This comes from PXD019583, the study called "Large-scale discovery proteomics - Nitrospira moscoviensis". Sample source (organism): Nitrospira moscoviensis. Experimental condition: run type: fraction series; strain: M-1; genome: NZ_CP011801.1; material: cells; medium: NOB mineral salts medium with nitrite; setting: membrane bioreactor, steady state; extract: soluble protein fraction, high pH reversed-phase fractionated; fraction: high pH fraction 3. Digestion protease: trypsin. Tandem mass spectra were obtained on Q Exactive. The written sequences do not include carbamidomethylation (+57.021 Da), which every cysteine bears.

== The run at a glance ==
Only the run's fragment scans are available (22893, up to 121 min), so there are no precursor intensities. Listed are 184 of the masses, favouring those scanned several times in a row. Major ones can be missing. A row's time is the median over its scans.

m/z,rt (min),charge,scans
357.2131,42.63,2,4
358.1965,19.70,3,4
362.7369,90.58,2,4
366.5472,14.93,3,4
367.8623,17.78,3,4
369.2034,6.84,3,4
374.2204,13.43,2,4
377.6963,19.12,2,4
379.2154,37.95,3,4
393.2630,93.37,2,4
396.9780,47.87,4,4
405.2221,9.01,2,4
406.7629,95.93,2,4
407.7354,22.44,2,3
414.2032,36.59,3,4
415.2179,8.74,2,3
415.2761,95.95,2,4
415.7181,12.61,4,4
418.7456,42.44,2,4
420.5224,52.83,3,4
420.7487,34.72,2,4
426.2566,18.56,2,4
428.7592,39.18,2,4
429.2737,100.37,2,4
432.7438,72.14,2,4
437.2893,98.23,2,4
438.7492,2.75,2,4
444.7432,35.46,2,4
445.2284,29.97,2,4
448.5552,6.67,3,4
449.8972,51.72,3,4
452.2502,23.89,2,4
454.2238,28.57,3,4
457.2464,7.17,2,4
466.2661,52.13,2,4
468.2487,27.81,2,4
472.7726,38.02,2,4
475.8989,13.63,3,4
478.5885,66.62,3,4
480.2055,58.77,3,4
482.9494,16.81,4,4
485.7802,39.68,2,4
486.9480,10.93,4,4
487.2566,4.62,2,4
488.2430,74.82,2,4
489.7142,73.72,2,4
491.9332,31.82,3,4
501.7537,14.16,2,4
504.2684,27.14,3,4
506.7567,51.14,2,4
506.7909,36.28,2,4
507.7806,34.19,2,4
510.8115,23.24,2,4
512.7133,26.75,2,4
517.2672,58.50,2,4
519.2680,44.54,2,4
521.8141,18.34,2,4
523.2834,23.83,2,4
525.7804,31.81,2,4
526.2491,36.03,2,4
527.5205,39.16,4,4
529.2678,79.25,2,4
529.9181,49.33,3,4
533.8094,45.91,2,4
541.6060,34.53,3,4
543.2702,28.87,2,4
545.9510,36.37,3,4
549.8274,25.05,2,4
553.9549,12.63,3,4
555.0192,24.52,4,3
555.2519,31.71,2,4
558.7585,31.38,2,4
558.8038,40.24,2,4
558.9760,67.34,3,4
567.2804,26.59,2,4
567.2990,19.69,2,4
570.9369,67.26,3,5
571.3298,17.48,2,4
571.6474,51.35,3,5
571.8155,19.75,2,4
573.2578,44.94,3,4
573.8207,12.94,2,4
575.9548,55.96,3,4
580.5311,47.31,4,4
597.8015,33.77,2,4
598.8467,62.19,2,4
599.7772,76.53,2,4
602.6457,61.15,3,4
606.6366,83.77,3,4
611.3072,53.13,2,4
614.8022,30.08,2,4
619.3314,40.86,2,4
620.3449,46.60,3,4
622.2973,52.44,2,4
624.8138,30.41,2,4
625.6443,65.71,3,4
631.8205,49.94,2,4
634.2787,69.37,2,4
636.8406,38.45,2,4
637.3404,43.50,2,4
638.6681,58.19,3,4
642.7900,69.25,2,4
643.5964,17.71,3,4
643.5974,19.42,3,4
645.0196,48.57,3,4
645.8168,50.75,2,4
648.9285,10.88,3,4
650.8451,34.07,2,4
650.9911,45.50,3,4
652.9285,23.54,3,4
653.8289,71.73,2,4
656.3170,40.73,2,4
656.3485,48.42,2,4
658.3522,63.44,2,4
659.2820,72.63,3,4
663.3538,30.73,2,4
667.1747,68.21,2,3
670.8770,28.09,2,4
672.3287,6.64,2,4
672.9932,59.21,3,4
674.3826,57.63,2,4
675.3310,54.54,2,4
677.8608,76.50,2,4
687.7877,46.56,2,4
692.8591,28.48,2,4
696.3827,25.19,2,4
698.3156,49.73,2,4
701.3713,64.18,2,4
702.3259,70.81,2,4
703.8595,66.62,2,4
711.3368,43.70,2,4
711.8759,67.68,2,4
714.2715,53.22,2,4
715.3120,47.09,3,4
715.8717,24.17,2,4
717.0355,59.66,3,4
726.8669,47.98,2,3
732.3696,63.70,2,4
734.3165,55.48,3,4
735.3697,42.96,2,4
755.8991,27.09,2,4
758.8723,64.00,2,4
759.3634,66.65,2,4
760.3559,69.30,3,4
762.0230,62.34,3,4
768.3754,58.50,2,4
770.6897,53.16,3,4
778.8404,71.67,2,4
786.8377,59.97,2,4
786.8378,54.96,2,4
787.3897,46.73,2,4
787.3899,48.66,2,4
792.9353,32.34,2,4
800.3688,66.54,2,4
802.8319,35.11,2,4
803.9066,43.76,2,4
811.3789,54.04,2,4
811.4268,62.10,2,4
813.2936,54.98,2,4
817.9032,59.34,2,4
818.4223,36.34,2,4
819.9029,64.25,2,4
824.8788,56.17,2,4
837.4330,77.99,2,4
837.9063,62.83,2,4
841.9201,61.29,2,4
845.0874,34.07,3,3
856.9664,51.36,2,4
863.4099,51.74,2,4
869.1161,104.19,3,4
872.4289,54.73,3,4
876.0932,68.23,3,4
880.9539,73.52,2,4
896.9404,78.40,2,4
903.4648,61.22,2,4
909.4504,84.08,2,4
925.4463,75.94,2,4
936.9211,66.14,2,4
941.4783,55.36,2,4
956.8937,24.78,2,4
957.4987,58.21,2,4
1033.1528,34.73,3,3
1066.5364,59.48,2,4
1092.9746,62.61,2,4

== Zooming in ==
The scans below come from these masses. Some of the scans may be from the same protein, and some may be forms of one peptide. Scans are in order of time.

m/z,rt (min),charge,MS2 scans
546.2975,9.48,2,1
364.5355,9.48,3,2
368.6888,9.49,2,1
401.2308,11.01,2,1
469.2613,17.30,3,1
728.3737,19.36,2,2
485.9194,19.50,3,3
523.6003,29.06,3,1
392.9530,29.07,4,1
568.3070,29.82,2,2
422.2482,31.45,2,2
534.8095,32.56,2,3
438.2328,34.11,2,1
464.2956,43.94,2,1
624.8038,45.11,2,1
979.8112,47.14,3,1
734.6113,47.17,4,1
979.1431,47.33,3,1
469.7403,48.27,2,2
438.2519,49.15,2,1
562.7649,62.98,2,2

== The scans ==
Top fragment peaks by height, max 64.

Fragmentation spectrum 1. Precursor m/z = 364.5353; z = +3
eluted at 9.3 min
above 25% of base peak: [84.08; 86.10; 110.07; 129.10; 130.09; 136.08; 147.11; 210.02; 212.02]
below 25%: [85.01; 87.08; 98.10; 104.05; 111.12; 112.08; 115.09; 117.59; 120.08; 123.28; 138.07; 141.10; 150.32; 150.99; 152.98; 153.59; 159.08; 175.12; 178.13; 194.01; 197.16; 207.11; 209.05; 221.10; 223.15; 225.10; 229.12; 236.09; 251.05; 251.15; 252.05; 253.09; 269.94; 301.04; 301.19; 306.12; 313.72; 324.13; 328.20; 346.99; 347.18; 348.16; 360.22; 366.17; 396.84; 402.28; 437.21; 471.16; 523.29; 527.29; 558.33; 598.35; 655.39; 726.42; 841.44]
Peak annotations: y_1 +K at 147.11, y_3 +PG at 301.19, y_5 +TR at 558.33, y_6 +P at 655.39, y_6^2 at 328.20, y_7 +A at 726.42, b_2 +HI at 251.15, b_3 +D at 366.17, b_4 +A at 437.21, y_1-18 at 129.10, y_1-17 at 130.09, b_3-18 at 348.16, a_2 at 223.15, immonium K-17 at 84.08, immonium L/I at 86.10, immonium H at 110.07
Proposed peptides: {"HIDAPTRPGK": "almost certain, 99%"}
Likely interfering peptide: ADHM(+15.99)PYGGVK [z=3] - b_3 at 324.13, y_4 at 360.22, b_4 at 471.16, y_5 at 523.29

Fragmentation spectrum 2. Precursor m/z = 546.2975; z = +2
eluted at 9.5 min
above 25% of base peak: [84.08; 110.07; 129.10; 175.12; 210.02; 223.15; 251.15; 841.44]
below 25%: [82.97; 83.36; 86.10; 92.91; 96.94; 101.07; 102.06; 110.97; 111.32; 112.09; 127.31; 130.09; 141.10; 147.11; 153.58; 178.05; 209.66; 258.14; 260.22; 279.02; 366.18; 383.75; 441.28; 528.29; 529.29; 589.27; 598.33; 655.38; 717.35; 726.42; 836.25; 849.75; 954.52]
The same neutral mass as scan 1, in a different charge state and at about the same time. Recurring here: that scan's b_2, b_3, y_1, y_6 and y_7.
Peak annotations: y_1 +K at 147.11, y_6 at 655.38, y_7 +A at 726.42, y_8 +D at 841.44, y_9 +I at 954.52, b_2 +HI at 251.15, b_3 +D at 366.18, y_1-18 at 129.10, y_1-17 at 130.09, a_2 at 223.15, immonium K-17 at 84.08, immonium L/I at 86.10, immonium H at 110.07, immonium R-17 at 112.09
Proposed peptides: {"HIDAPTRPGK": "almost certain, 99%"}

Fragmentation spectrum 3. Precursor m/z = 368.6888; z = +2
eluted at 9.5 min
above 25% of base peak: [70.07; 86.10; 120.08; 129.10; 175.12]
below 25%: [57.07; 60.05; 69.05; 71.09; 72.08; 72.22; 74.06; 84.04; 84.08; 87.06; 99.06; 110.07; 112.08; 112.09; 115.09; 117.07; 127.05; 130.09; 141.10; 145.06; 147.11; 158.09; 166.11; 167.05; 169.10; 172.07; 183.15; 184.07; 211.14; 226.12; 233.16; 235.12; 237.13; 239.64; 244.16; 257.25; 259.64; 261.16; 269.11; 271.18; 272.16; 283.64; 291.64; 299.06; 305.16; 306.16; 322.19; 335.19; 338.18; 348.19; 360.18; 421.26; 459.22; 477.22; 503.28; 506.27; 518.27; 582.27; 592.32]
Peak annotations: y_1 +R at 175.12, y_2 +F at 322.19, y_5 +GNV at 592.32, b_2 +GS at 145.06, y_1-17 at 158.09, y_2-17 at 305.16, y_4-17 at 518.27, y_4-17^2 at 259.64, b_2-18 at 127.05, b_3-18 at 184.07, a_2 at 117.07, immonium S at 60.05, immonium V at 72.08, immonium N at 87.06, immonium R-17 at 112.09, immonium F at 120.08
Proposed peptides: {"GSGNVFR": "highly likely, 95%"}

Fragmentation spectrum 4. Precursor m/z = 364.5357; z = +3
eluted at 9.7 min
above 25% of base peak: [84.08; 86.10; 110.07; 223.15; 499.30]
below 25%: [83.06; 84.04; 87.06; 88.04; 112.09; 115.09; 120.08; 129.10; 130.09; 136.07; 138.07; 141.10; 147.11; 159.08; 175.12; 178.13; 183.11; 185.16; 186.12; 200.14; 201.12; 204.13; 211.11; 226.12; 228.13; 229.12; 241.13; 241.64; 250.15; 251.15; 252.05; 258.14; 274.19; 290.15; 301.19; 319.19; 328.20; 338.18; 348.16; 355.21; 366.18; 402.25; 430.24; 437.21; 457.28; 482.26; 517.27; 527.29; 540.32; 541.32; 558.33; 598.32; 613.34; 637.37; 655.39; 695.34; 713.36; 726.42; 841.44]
The same precursor as scan 1 and at about the same time. The peaks in common include scan 1's b_3, b_4, y_1, y_3, y_5, y_6, y_6^2 and y_7.
Peak annotations: y_1 +K at 147.11, y_2 +G at 204.13, y_3 +P at 301.19, y_4 +R at 457.28, y_5 +T at 558.33, y_6 +P at 655.39, y_6^2 at 328.20, y_7 +A at 726.42, y_8 +D at 841.44, b_2 +HI at 251.15, b_3 +D at 366.18, b_4 +A at 437.21, y_1-18 at 129.10, y_1-17 at 130.09, y_2-18 at 186.12, y_5-18 at 540.32, y_6-18 at 637.37, y_6-18^2 at 319.19, b_3-18 at 348.16, a_2 at 223.15, a_3 at 338.18, int. ID-28 at 201.12, int. ID at 229.12, int. PTR at 355.21, immonium K-17 at 84.08, immonium L/I at 86.10, immonium D at 88.04, immonium H at 110.07, immonium R-17 at 112.09
Proposed peptides: {"HIDAPTRPGK": "almost certain, 99%"}

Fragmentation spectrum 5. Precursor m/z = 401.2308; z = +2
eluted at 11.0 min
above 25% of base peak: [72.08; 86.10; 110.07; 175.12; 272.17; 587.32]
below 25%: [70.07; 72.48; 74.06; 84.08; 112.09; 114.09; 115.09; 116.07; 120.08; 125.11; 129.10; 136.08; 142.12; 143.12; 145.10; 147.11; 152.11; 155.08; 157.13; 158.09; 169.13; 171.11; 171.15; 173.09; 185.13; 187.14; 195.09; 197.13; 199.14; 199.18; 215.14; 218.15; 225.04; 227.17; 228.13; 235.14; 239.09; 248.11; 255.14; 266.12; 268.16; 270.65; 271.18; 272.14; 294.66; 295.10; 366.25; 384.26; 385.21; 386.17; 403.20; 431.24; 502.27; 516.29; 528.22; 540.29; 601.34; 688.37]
Peak annotations: y_1 +R at 175.12, y_3 +NN at 403.20, y_4 +L at 516.29, y_5 +A at 587.32, y_6 +T at 688.37, b_2 +LT at 215.14, y_1-17 at 158.09, y_2-17 at 272.14, y_3-17 at 386.17, b_2-18 at 197.13, b_3-18 at 268.16, a_2 at 187.14, int. TA-28 at 145.10, int. TA-18 at 155.08, int. AL-28 at 157.13, int. TA at 173.09, int. AL at 185.13, int. LN at 228.13, immonium T at 74.06, immonium L/I at 86.10, immonium R-17 at 112.09
Proposed peptides: {"LTALNNR": "almost certain, 99%"}

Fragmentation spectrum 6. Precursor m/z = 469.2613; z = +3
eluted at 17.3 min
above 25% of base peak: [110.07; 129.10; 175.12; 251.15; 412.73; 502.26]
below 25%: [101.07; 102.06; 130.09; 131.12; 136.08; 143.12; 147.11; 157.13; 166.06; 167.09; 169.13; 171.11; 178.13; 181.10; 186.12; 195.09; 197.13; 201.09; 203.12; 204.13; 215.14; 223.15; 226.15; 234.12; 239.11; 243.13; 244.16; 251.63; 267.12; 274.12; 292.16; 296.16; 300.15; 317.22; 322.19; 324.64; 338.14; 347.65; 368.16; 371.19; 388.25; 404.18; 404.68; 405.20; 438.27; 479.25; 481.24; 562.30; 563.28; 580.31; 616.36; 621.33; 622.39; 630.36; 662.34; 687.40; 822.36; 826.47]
Peak annotations: y_1 +R at 175.12, y_4 +PTE at 502.26, y_4^2 at 251.63, y_5 +K at 630.36, y_7 +PV at 826.47, b_2 +TH at 239.11, b_3 +E at 368.16, b_4 +I at 481.24, b_5 +V at 580.31, b_5-18 at 562.30, immonium E at 102.06, immonium H at 110.07
Proposed peptides: {"THEIVPVKPTER": "almost certain, 99%"}

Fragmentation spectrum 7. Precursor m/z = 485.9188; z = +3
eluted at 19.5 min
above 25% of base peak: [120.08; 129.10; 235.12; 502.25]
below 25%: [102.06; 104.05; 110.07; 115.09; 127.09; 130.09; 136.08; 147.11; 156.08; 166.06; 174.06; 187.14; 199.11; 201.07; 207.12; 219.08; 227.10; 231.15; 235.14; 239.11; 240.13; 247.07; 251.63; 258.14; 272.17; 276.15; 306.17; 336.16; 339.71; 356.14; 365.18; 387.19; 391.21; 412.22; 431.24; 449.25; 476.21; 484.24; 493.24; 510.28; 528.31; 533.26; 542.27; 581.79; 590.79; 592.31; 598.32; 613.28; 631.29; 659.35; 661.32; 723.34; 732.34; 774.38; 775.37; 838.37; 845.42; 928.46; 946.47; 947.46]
Peak annotations: y_1 +K at 147.11, y_2 +E at 276.15, y_4 +PE at 502.25, y_4^2 at 251.63, y_5 +E at 631.29, y_6 +T at 732.34, y_7 +L at 845.42, y_8 +T at 946.47, y_9^2 +H at 542.27, y_10^2 +P at 590.79, b_4 at 510.28, b_5^2 +T at 306.17, y_1-18 at 129.10, y_1-17 at 130.09, y_2-18 at 258.14, y_3-18 at 387.19, y_4-18 at 484.24, y_5-18 at 613.28, y_8-18 at 928.46, y_9-18^2 at 533.26, b_10-18^2 at 581.79, int. PHT at 336.16, int. EPE at 356.14, int. PHTL at 449.25, immonium E at 102.06, immonium H at 110.07, immonium F at 120.08
Proposed peptides: {"FKPHTLTEPEEK": "almost certain, 99%"}

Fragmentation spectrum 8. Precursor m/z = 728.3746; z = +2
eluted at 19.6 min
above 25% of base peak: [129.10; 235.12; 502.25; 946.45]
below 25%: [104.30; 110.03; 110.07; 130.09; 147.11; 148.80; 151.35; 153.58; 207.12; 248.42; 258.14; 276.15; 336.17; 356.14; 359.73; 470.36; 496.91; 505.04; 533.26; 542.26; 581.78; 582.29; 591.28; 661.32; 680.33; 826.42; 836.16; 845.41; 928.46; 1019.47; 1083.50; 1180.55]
The same neutral mass as scan 7, in a different charge state and at about the same time. The peaks in common include that scan's y_1, y_2, y_4, y_7 and y_9^2.
Peak annotations: y_1 +K at 147.11, y_2 +E at 276.15, y_4 +PE at 502.25, y_7 +LTE at 845.41, y_9^2 +HT at 542.26, y_1-18 at 129.10, y_1-17 at 130.09, y_2-18 at 258.14, y_8-18 at 928.46, y_9-18^2 at 533.26, y_10-18^2 at 581.78, b_10-17^2 at 582.29, int. PHT at 336.17, int. EPE at 356.14, immonium H at 110.07
Proposed peptides: {"FKPHTLTEPEEK": "highly likely, 90%"}

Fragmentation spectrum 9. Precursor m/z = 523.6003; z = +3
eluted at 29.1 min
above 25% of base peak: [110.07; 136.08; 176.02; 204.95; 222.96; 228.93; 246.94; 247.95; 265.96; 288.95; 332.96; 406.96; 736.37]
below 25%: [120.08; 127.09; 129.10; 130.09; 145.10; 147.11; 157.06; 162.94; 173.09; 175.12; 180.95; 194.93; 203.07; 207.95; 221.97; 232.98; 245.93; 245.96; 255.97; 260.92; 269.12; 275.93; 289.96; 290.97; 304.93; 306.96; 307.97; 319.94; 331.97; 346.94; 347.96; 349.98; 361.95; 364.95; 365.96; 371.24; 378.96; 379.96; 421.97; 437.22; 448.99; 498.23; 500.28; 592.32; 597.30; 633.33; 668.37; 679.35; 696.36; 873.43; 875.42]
Peak annotations: y_1 +R at 175.12, y_5 at 592.32, y_6 +S at 679.35, y_7 +G at 736.37, y_8 +H at 873.43, y_8^2 at 437.22, b_4 at 498.23, b_5 +V at 597.30, b_6 +V at 696.36, y_12-18^2 at 633.33, b_2-17 at 269.12, a_6 at 668.37, immonium H at 110.07, immonium F at 120.08
Proposed peptides: {"ERPDVVHGSGNVFR": "almost certain, 99%"}

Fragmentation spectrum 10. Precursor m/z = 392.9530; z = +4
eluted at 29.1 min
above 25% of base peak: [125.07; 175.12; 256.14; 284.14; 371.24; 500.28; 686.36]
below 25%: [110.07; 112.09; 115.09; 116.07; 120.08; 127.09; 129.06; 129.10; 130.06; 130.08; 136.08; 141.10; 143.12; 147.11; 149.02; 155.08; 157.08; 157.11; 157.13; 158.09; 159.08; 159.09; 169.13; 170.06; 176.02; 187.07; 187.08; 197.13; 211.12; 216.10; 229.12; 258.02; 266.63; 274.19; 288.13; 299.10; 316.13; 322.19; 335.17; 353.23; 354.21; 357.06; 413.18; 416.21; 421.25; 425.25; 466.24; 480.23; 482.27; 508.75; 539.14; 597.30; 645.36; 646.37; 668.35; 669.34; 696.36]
Same neutral mass as scan 9, at another charge and at about the same time. The peaks in common include that scan's b_5, b_6 and y_1.
Peak annotations: y_1 +R at 175.12, y_2 +F at 322.19, b_5 at 597.30, b_6 +V at 696.36, y_1-18 at 157.11, y_1-17 at 158.09, b_9-18^2 at 480.23, b_10-18^2 at 508.75, immonium H at 110.07, immonium R-17 at 112.09, immonium F at 120.08
Proposed peptides: {"ERPDVVHGSGNVFR": "highly likely, 90%"}

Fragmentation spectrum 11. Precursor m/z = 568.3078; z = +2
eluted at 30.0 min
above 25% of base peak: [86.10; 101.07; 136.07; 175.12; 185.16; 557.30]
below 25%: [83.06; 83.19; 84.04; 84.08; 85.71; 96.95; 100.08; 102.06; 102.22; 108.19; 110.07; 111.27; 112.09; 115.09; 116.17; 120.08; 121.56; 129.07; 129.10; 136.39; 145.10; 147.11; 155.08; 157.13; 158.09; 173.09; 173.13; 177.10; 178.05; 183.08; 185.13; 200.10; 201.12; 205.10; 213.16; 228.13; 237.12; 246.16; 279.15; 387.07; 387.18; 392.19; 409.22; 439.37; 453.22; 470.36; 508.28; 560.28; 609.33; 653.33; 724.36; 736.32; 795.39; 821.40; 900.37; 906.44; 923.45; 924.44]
Peak annotations: y_1 +R at 175.12, y_2 +A at 246.16, y_3 +Y at 409.22, y_4 +V at 508.28, y_5 +T at 609.33, y_6 +D at 724.36, y_7 +A at 795.39, y_8 +Q at 923.45, b_2 +IV at 213.16, y_1-17 at 158.09, y_3-17 at 392.19, y_8-17 at 906.44, y_8-18^2 at 453.22, a_2 at 185.16, int. TV-28 at 173.13, int. QA at 200.10, int. TV at 201.12, int. VQ at 228.13, int. ADTV at 387.18, immonium Q-17 at 84.04, immonium L/I at 86.10, immonium Q at 101.07, immonium R-17 at 112.09, immonium Y at 136.07
Proposed peptides: {"IVQADTVYAR": "almost certain, 99%"}

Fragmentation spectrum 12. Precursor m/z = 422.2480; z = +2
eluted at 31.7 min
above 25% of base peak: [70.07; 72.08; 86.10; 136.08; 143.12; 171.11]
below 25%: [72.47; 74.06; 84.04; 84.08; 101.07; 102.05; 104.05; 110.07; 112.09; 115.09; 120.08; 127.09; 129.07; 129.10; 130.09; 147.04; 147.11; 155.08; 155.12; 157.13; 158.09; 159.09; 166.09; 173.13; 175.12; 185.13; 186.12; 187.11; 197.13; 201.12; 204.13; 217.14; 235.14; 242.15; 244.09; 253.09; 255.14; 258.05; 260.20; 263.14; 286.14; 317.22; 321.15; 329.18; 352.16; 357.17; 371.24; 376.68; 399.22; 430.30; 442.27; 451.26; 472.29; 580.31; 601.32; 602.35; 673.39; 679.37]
Peak annotations: y_1 +K at 147.11, y_2 +G at 204.13, y_3 +L at 317.22, y_4 +L at 430.30, y_6 +GD at 602.35, y_7 +A at 673.39, b_2 +AV at 171.11, b_3 +A at 242.15, y_1-18 at 129.10, y_1-17 at 130.09, y_2-18 at 186.12, y_2-17 at 187.11, b_8-18 at 679.37, a_2 at 143.12, int. AG-28 at 101.07, int. AG at 129.07, int. AGD at 244.09, int. GDL at 286.14, int. AGDL at 357.17, int. GDLL at 399.22, immonium V at 72.08, immonium K-17 at 84.08, immonium L/I at 86.10
Proposed peptides: {"AVAGDLLGK": "almost certain, 99%"}

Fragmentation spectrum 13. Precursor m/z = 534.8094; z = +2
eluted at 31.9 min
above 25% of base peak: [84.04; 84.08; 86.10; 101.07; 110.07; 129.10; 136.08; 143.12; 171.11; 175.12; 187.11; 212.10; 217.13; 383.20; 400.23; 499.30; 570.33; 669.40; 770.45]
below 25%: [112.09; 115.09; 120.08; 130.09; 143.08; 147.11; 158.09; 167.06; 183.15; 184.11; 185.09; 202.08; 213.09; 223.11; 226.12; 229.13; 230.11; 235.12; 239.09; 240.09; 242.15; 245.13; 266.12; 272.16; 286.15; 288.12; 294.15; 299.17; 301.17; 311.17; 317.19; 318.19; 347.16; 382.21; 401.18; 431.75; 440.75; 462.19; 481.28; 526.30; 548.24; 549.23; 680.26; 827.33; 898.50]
Peak annotations: y_1 +R at 175.12, y_3 +PQ at 400.23, y_4 +V at 499.30, y_5 +A at 570.33, y_7 +TV at 770.45, y_8 +Q at 898.50, b_2 +GI at 171.11, b_3 +Q at 299.17, y_1-17 at 158.09, y_2-17 at 286.15, y_3-17 at 383.20, y_8-18^2 at 440.75, b_4-18 at 382.21, b_5-18 at 481.28, a_2 at 143.12, precursor-17^2 at 526.30, int. QT-18 at 212.10, int. PQ at 226.12, int. QT at 230.11, int. IQ at 242.15, int. TVA at 272.16, immonium Q-17 at 84.04, immonium L/I at 86.10, immonium Q at 101.07, immonium R-17 at 112.09
Proposed peptides: {"GIQTVAVPQR": "almost certain, 99%"}

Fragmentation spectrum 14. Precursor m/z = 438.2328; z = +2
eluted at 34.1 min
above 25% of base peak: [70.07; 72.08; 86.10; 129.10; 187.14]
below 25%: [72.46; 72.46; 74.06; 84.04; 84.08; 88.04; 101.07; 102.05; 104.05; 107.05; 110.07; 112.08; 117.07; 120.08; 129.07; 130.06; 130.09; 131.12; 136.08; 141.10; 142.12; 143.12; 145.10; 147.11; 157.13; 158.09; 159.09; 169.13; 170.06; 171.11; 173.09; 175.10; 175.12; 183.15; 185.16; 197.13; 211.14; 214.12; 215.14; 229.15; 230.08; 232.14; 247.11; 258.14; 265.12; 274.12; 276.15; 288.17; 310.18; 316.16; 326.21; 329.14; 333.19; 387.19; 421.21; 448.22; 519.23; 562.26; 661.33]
Peak annotations: y_1 +K at 147.11, y_2 +W at 333.19, y_3 +D at 448.22, y_4 +N at 562.26, y_5 +V at 661.33, b_2 +TL at 215.14, y_1-18 at 129.10, y_1-17 at 130.09, y_2-17 at 316.16, b_2-18 at 197.13, a_1 at 74.06, a_2 at 187.14, int. VN at 214.12, int. ND at 230.08, int. VND at 329.14, immonium V at 72.08, immonium K-17 at 84.08, immonium L/I at 86.10, immonium D at 88.04, immonium W at 159.09
Proposed peptides: {"TLVNDWK": "almost certain, 99%"}

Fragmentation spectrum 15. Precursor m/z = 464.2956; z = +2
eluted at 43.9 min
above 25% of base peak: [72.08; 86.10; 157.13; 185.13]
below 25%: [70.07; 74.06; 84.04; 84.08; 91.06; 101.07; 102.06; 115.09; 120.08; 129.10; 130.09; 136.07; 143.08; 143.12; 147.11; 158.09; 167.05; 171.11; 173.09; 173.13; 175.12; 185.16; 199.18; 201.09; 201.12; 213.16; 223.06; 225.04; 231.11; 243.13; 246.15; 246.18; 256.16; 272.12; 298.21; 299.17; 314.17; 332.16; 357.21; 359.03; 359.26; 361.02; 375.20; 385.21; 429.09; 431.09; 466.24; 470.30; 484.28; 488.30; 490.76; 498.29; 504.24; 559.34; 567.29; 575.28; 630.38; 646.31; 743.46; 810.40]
Peak annotations: y_1 +K at 147.11, y_2 +V at 246.18, y_3 +I at 359.26, y_4 +E at 488.30, y_5 +A at 559.34, y_6 +A at 630.38, y_7 +L at 743.46, b_2 +AI at 185.13, b_3 +L at 298.21, y_1-18 at 129.10, y_1-17 at 130.09, y_4-18 at 470.30, a_2 at 157.13, int. AA-28 at 115.09, int. AA at 143.08, int. AE-28 at 173.09, int. IV-28 at 185.16, int. AE at 201.09, int. IV at 213.16, int. EI at 243.13, int. LAA at 256.16, int. AAE at 272.12, int. AEI at 314.17, int. LAAE at 385.21, immonium V at 72.08, immonium E-18 at 84.04, immonium K-17 at 84.08, immonium L/I at 86.10, immonium E at 102.06
Proposed peptides: {"AILAAEIVK": "almost certain, 99%"}
Likely interfering peptide: AVQTFTVAAEEAR [z=3] - b_2 at 171.11, y_1 at 175.12, y_2 at 246.15, b_3 at 299.17, y_3 at 375.20, y_4 at 504.24, y_5 at 575.28, y_6 at 646.31

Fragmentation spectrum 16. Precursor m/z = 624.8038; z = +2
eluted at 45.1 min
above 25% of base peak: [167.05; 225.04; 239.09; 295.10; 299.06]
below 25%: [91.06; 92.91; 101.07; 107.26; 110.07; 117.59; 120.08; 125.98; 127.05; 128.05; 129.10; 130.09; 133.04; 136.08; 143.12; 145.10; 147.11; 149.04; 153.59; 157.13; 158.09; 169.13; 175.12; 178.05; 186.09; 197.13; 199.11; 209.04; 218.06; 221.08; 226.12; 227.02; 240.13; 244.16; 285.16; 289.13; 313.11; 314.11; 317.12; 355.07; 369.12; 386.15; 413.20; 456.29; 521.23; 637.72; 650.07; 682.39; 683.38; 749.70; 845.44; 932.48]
Peak annotations: y_1 +R at 175.12, y_4 +IAP at 456.29, y_6 +PE at 682.39, y_7 +Y at 845.44, y_8 +S at 932.48, b_2 +CG at 218.06, b_3 +V at 317.12, y_1-17 at 158.09, b_4-18 at 386.15, a_1 at 133.04, a_3 at 289.13, immonium Y at 136.08
Proposed peptides: {"CGVSYPEIAPR": "almost certain, 99%"}

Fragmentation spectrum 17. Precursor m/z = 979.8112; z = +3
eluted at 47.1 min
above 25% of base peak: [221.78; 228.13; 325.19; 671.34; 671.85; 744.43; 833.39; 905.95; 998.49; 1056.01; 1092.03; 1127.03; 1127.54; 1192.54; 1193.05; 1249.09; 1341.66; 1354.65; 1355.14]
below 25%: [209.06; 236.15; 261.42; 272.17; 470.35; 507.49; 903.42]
Peak annotations: y_7 at 744.43, y_12 at 1341.66, y_12^2 at 671.34, y_16^2 at 905.95, y_19^2 +GGA at 998.49, y_20^2 +D at 1056.01, y_22^2 +AA at 1127.03, y_23^2 +M at 1192.54, y_26^2 +PVQ at 1354.65, b_2 +VQ at 228.13, b_3 +P at 325.19, y_12^2 13C at 671.85, y_23^2 13C at 1193.05
Proposed peptides: {"VQPVQMAADGGAPEKDNRPDDIVAGQTR at M+2": "highly likely, 85%"}

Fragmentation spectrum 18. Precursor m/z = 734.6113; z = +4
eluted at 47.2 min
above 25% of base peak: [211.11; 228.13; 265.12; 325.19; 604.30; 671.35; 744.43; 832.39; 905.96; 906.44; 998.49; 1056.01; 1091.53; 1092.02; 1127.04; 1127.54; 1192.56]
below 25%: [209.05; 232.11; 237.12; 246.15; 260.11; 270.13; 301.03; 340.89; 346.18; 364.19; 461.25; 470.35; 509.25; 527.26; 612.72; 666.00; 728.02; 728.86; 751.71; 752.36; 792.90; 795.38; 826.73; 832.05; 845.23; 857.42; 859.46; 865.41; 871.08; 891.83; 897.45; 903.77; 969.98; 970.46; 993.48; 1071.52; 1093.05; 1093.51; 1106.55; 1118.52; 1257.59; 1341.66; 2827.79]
Peak annotations: y_4 at 461.25, y_7 +IVA at 744.43, y_8 +D at 859.46, y_12 at 1341.66, y_12^2 at 671.35, y_13^2 +D at 728.86, y_14^2 +K at 792.90, y_15^2 +E at 857.42, y_16^2 +P at 905.96, y_16^3 at 604.30, y_18^2 +GA at 969.98, y_19^2 +G at 998.49, y_19^3 at 666.00, y_20^2 +D at 1056.01, y_21^2 +A at 1091.53, y_21^3 at 728.02, y_22^2 +A at 1127.04, y_22^3 at 751.71, y_23^2 +M at 1192.56, y_23^3 at 795.38, y_25^3 +VQ at 871.08, b_2 +VQ at 228.13, b_3 +P at 325.19, y_10-18^2 at 527.26, y_16-17^2 at 897.45, y_22-17^2 at 1118.52, b_2-17 at 211.11, b_25-18^2 at 1257.59, int. QM-28 at 232.11, int. QM at 260.11, y_22^2 13C at 1127.54
Proposed peptides: {"VQPVQMAADGGAPEKDNRPDDIVAGQTR": "almost certain, 99%"}

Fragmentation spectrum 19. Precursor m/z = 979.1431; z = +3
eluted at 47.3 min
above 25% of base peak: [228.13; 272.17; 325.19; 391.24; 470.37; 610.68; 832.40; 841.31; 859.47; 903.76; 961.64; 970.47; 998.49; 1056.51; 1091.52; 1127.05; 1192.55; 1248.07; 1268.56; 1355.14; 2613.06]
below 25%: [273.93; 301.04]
Same neutral mass as scan 18, at another charge and at about the same time. The peaks in common include that scan's b_2, b_3, y_8, y_19^2, y_21^2, y_22^2 and y_23^2.
Peak annotations: y_8 at 859.47, y_19^2 at 998.49, y_21^2 +AD at 1091.52, y_22^2 +A at 1127.05, y_23^2 +M at 1192.55, b_2 +VQ at 228.13, b_3 +P at 325.19, y_24-17^2 at 1248.07
Proposed peptides: {"VQPVQMAADGGAPEKDNRPDDIVAGQTR": "highly likely, 90%"}

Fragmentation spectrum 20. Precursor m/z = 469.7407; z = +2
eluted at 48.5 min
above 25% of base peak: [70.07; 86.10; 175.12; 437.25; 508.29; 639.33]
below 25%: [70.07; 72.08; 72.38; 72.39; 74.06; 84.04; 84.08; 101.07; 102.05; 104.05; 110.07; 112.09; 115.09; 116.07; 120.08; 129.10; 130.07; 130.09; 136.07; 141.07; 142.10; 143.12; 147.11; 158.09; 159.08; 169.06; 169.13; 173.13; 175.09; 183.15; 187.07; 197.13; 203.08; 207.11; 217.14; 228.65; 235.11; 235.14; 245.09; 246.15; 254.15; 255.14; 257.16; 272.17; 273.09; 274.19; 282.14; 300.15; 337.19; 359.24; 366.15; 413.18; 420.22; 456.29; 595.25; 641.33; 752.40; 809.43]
Peak annotations: y_1 +R at 175.12, y_2 +V at 274.19, y_3 +Y at 437.25, y_4 +A at 508.29, y_5 +M at 639.33, y_6 +L at 752.40, y_7 +G at 809.43, b_2 +EG at 187.07, b_3 +L at 300.15, y_1-17 at 158.09, y_2-17 at 257.16, y_3-17 at 420.22, b_2-18 at 169.06, b_3-18 at 282.14, b_4-18 at 413.18, a_1 at 102.05, a_2 at 159.08, int. MA-28 at 175.09, int. MA at 203.08, int. AY-28 at 207.11, int. AY at 235.11, int. MAY at 366.15, immonium V at 72.08, immonium E-18 at 84.04, immonium L/I at 86.10, immonium M at 104.05, immonium R-17 at 112.09, immonium Y at 136.07
Proposed peptides: {"EGLMAYVR": "almost certain, 99%"}

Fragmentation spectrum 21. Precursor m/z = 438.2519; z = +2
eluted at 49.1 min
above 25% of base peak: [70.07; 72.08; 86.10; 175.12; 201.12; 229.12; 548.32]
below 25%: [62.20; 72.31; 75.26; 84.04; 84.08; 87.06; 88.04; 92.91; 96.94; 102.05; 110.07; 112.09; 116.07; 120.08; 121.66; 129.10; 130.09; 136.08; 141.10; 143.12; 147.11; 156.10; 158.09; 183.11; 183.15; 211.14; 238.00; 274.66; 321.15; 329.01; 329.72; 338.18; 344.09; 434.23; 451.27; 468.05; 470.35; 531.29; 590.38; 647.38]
Peak annotations: y_1 +R at 175.12, y_2 +Y at 338.18, y_3 +L at 451.27, y_4 +P at 548.32, y_4^2 at 274.66, y_5 +V at 647.38, b_2 +DI at 229.12, y_1-17 at 158.09, y_2-17 at 321.15, y_4-17 at 531.29, a_1 at 88.04, a_2 at 201.12, int. PL-28 at 183.15, int. PL at 211.14, immonium P at 70.07, immonium V at 72.08, immonium L/I at 86.10, immonium R-17 at 112.09, immonium Y at 136.08
Proposed peptides: {"DIVPLYR": "almost certain, 99%"}

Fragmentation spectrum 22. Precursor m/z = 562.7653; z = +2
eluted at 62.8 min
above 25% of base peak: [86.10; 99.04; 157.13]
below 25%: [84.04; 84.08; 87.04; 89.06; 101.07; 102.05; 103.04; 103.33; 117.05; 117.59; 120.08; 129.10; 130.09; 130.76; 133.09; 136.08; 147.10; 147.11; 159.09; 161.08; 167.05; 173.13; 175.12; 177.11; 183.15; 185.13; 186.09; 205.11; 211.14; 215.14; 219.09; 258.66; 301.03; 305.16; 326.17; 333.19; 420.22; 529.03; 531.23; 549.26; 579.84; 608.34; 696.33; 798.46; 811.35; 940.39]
Peak annotations: y_1 +K at 147.11, y_2 +W at 333.19, y_3 +S at 420.22, y_4 +E at 549.26, y_5 +F at 696.33, y_6 +D at 811.35, y_7 +E at 940.39, b_2 +AL at 185.13, y_1-18 at 129.10, y_1-17 at 130.09, a_2 at 157.13, immonium E-18 at 84.04, immonium K-17 at 84.08, immonium L/I at 86.10, immonium E at 102.05, immonium F at 120.08, immonium W at 159.09
Proposed peptides: {"ALEDFESWK": "almost certain, 99%"}

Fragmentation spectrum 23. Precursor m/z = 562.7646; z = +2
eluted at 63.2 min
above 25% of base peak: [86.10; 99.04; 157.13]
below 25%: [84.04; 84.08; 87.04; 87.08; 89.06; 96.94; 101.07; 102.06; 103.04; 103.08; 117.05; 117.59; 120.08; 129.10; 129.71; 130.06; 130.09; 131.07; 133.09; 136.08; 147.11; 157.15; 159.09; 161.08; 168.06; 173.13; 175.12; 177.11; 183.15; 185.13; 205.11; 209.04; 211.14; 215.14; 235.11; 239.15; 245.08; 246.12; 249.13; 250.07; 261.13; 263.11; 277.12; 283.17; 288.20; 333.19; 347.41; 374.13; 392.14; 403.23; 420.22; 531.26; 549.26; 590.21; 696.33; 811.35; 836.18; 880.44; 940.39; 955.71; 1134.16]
Same precursor as scan 22 and at about the same time. Recurring here: scan 22's b_2, y_1, y_2, y_3, y_4, y_5, y_6 and y_7.
Peak annotations: y_1 +K at 147.11, y_2 +W at 333.19, y_3 +S at 420.22, y_4 +E at 549.26, y_5 +F at 696.33, y_6 +D at 811.35, y_7 +E at 940.39, b_2 +AL at 185.13, y_1-18 at 129.10, y_1-17 at 130.09, y_4-18 at 531.26, a_2 at 157.13, int. EDF-18 at 374.13, int. EDF at 392.14, immonium E-18 at 84.04, immonium K-17 at 84.08, immonium L/I at 86.10, immonium E at 102.06, immonium F at 120.08, immonium W at 159.09
Proposed peptides: {"ALEDFESWK": "almost certain, 99%"}

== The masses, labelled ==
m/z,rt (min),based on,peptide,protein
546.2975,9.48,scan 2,HIDAPTRPGK,Putative Oligoendopeptidase F (A0A0K2GGB6)
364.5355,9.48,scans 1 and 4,HIDAPTRPGK,Putative Oligoendopeptidase F (A0A0K2GGB6)
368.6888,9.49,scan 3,GSGNVFR,HigA2-like helix-turn-helix domain-containing protein (A0A0K2GB38)
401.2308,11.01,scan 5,LTALNNR,Putative Oligoendopeptidase F (A0A0K2GGB6)
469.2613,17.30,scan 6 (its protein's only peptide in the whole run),THEIVPVKPTER,Uncharacterized protein (A0A0K2GIV9) (rests on one peptide)
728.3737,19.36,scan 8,FKPHTLTEPEEK,Putative Oligoendopeptidase F (A0A0K2GGB6)
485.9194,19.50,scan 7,FKPHTLTEPEEK,Putative Oligoendopeptidase F (A0A0K2GGB6)
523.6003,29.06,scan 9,ERPDVVHGSGNVFR,HigA2-like helix-turn-helix domain-containing protein (A0A0K2GB38)
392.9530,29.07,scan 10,ERPDVVHGSGNVFR,HigA2-like helix-turn-helix domain-containing protein (A0A0K2GB38)
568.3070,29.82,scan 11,IVQADTVYAR,Putative Type IV pili biogenesis protein PilQ (A0A0K2G9X9)
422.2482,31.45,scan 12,AVAGDLLGK,SWIM-type domain-containing protein (A0A0K2G7W1)
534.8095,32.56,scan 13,GIQTVAVPQR,uvrA
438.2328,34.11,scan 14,TLVNDWK,Putative Oligoendopeptidase F (A0A0K2GGB6)
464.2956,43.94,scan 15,AILAAEIVK,HigA2-like helix-turn-helix domain-containing protein (A0A0K2GB38)
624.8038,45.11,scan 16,CGVSYPEIAPR,uvrA
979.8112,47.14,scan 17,VQPVQMAADGGAPEKDNRPDDIVAGQTR at M+2,Putative Type IV pili biogenesis protein PilQ (A0A0K2G9X9)
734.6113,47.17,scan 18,VQPVQMAADGGAPEKDNRPDDIVAGQTR,Putative Type IV pili biogenesis protein PilQ (A0A0K2G9X9)
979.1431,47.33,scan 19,VQPVQMAADGGAPEKDNRPDDIVAGQTR,Putative Type IV pili biogenesis protein PilQ (A0A0K2G9X9)
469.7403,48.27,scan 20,EGLMAYVR,Putative Oligoendopeptidase F (A0A0K2GGB6)
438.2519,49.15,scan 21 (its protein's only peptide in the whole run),DIVPLYR,"Glycoside hydrolase, family 57 (A0A0K2GH10) (rests on one peptide)"
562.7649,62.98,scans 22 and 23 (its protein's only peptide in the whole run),ALEDFESWK,trmFO (rests on one peptide)

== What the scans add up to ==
- Scans 1, 2, 4, 5, 7, 8, 14 and 20: 5 peptides of Putative Oligoendopeptidase F (NITMOv2_3603, A0A0K2GGB6). These scans cover residues 112-118, 154-165, 205-212, 243-249 and 354-363 of its 603 residues.
- Scans 3, 9, 10 and 15: 3 peptides of HigA2-like helix-turn-helix domain-containing protein (NITMOv2_1662, A0A0K2GB38). These scans cover residues 4-17 and 31-39 of its 107 residues.
- Scans 11, 17, 18 and 19: 2 peptides of Putative Type IV pili biogenesis protein PilQ (NITMOv2_1246, A0A0K2G9X9). These scans cover residues 205-232 and 401-410 of its 656 residues.
- Scans 13 and 16: 2 peptides of UvrABC system protein A (uvrA, A0A0K2G7P1). These scans cover residues 256-266 and 491-500 of its 836 residues.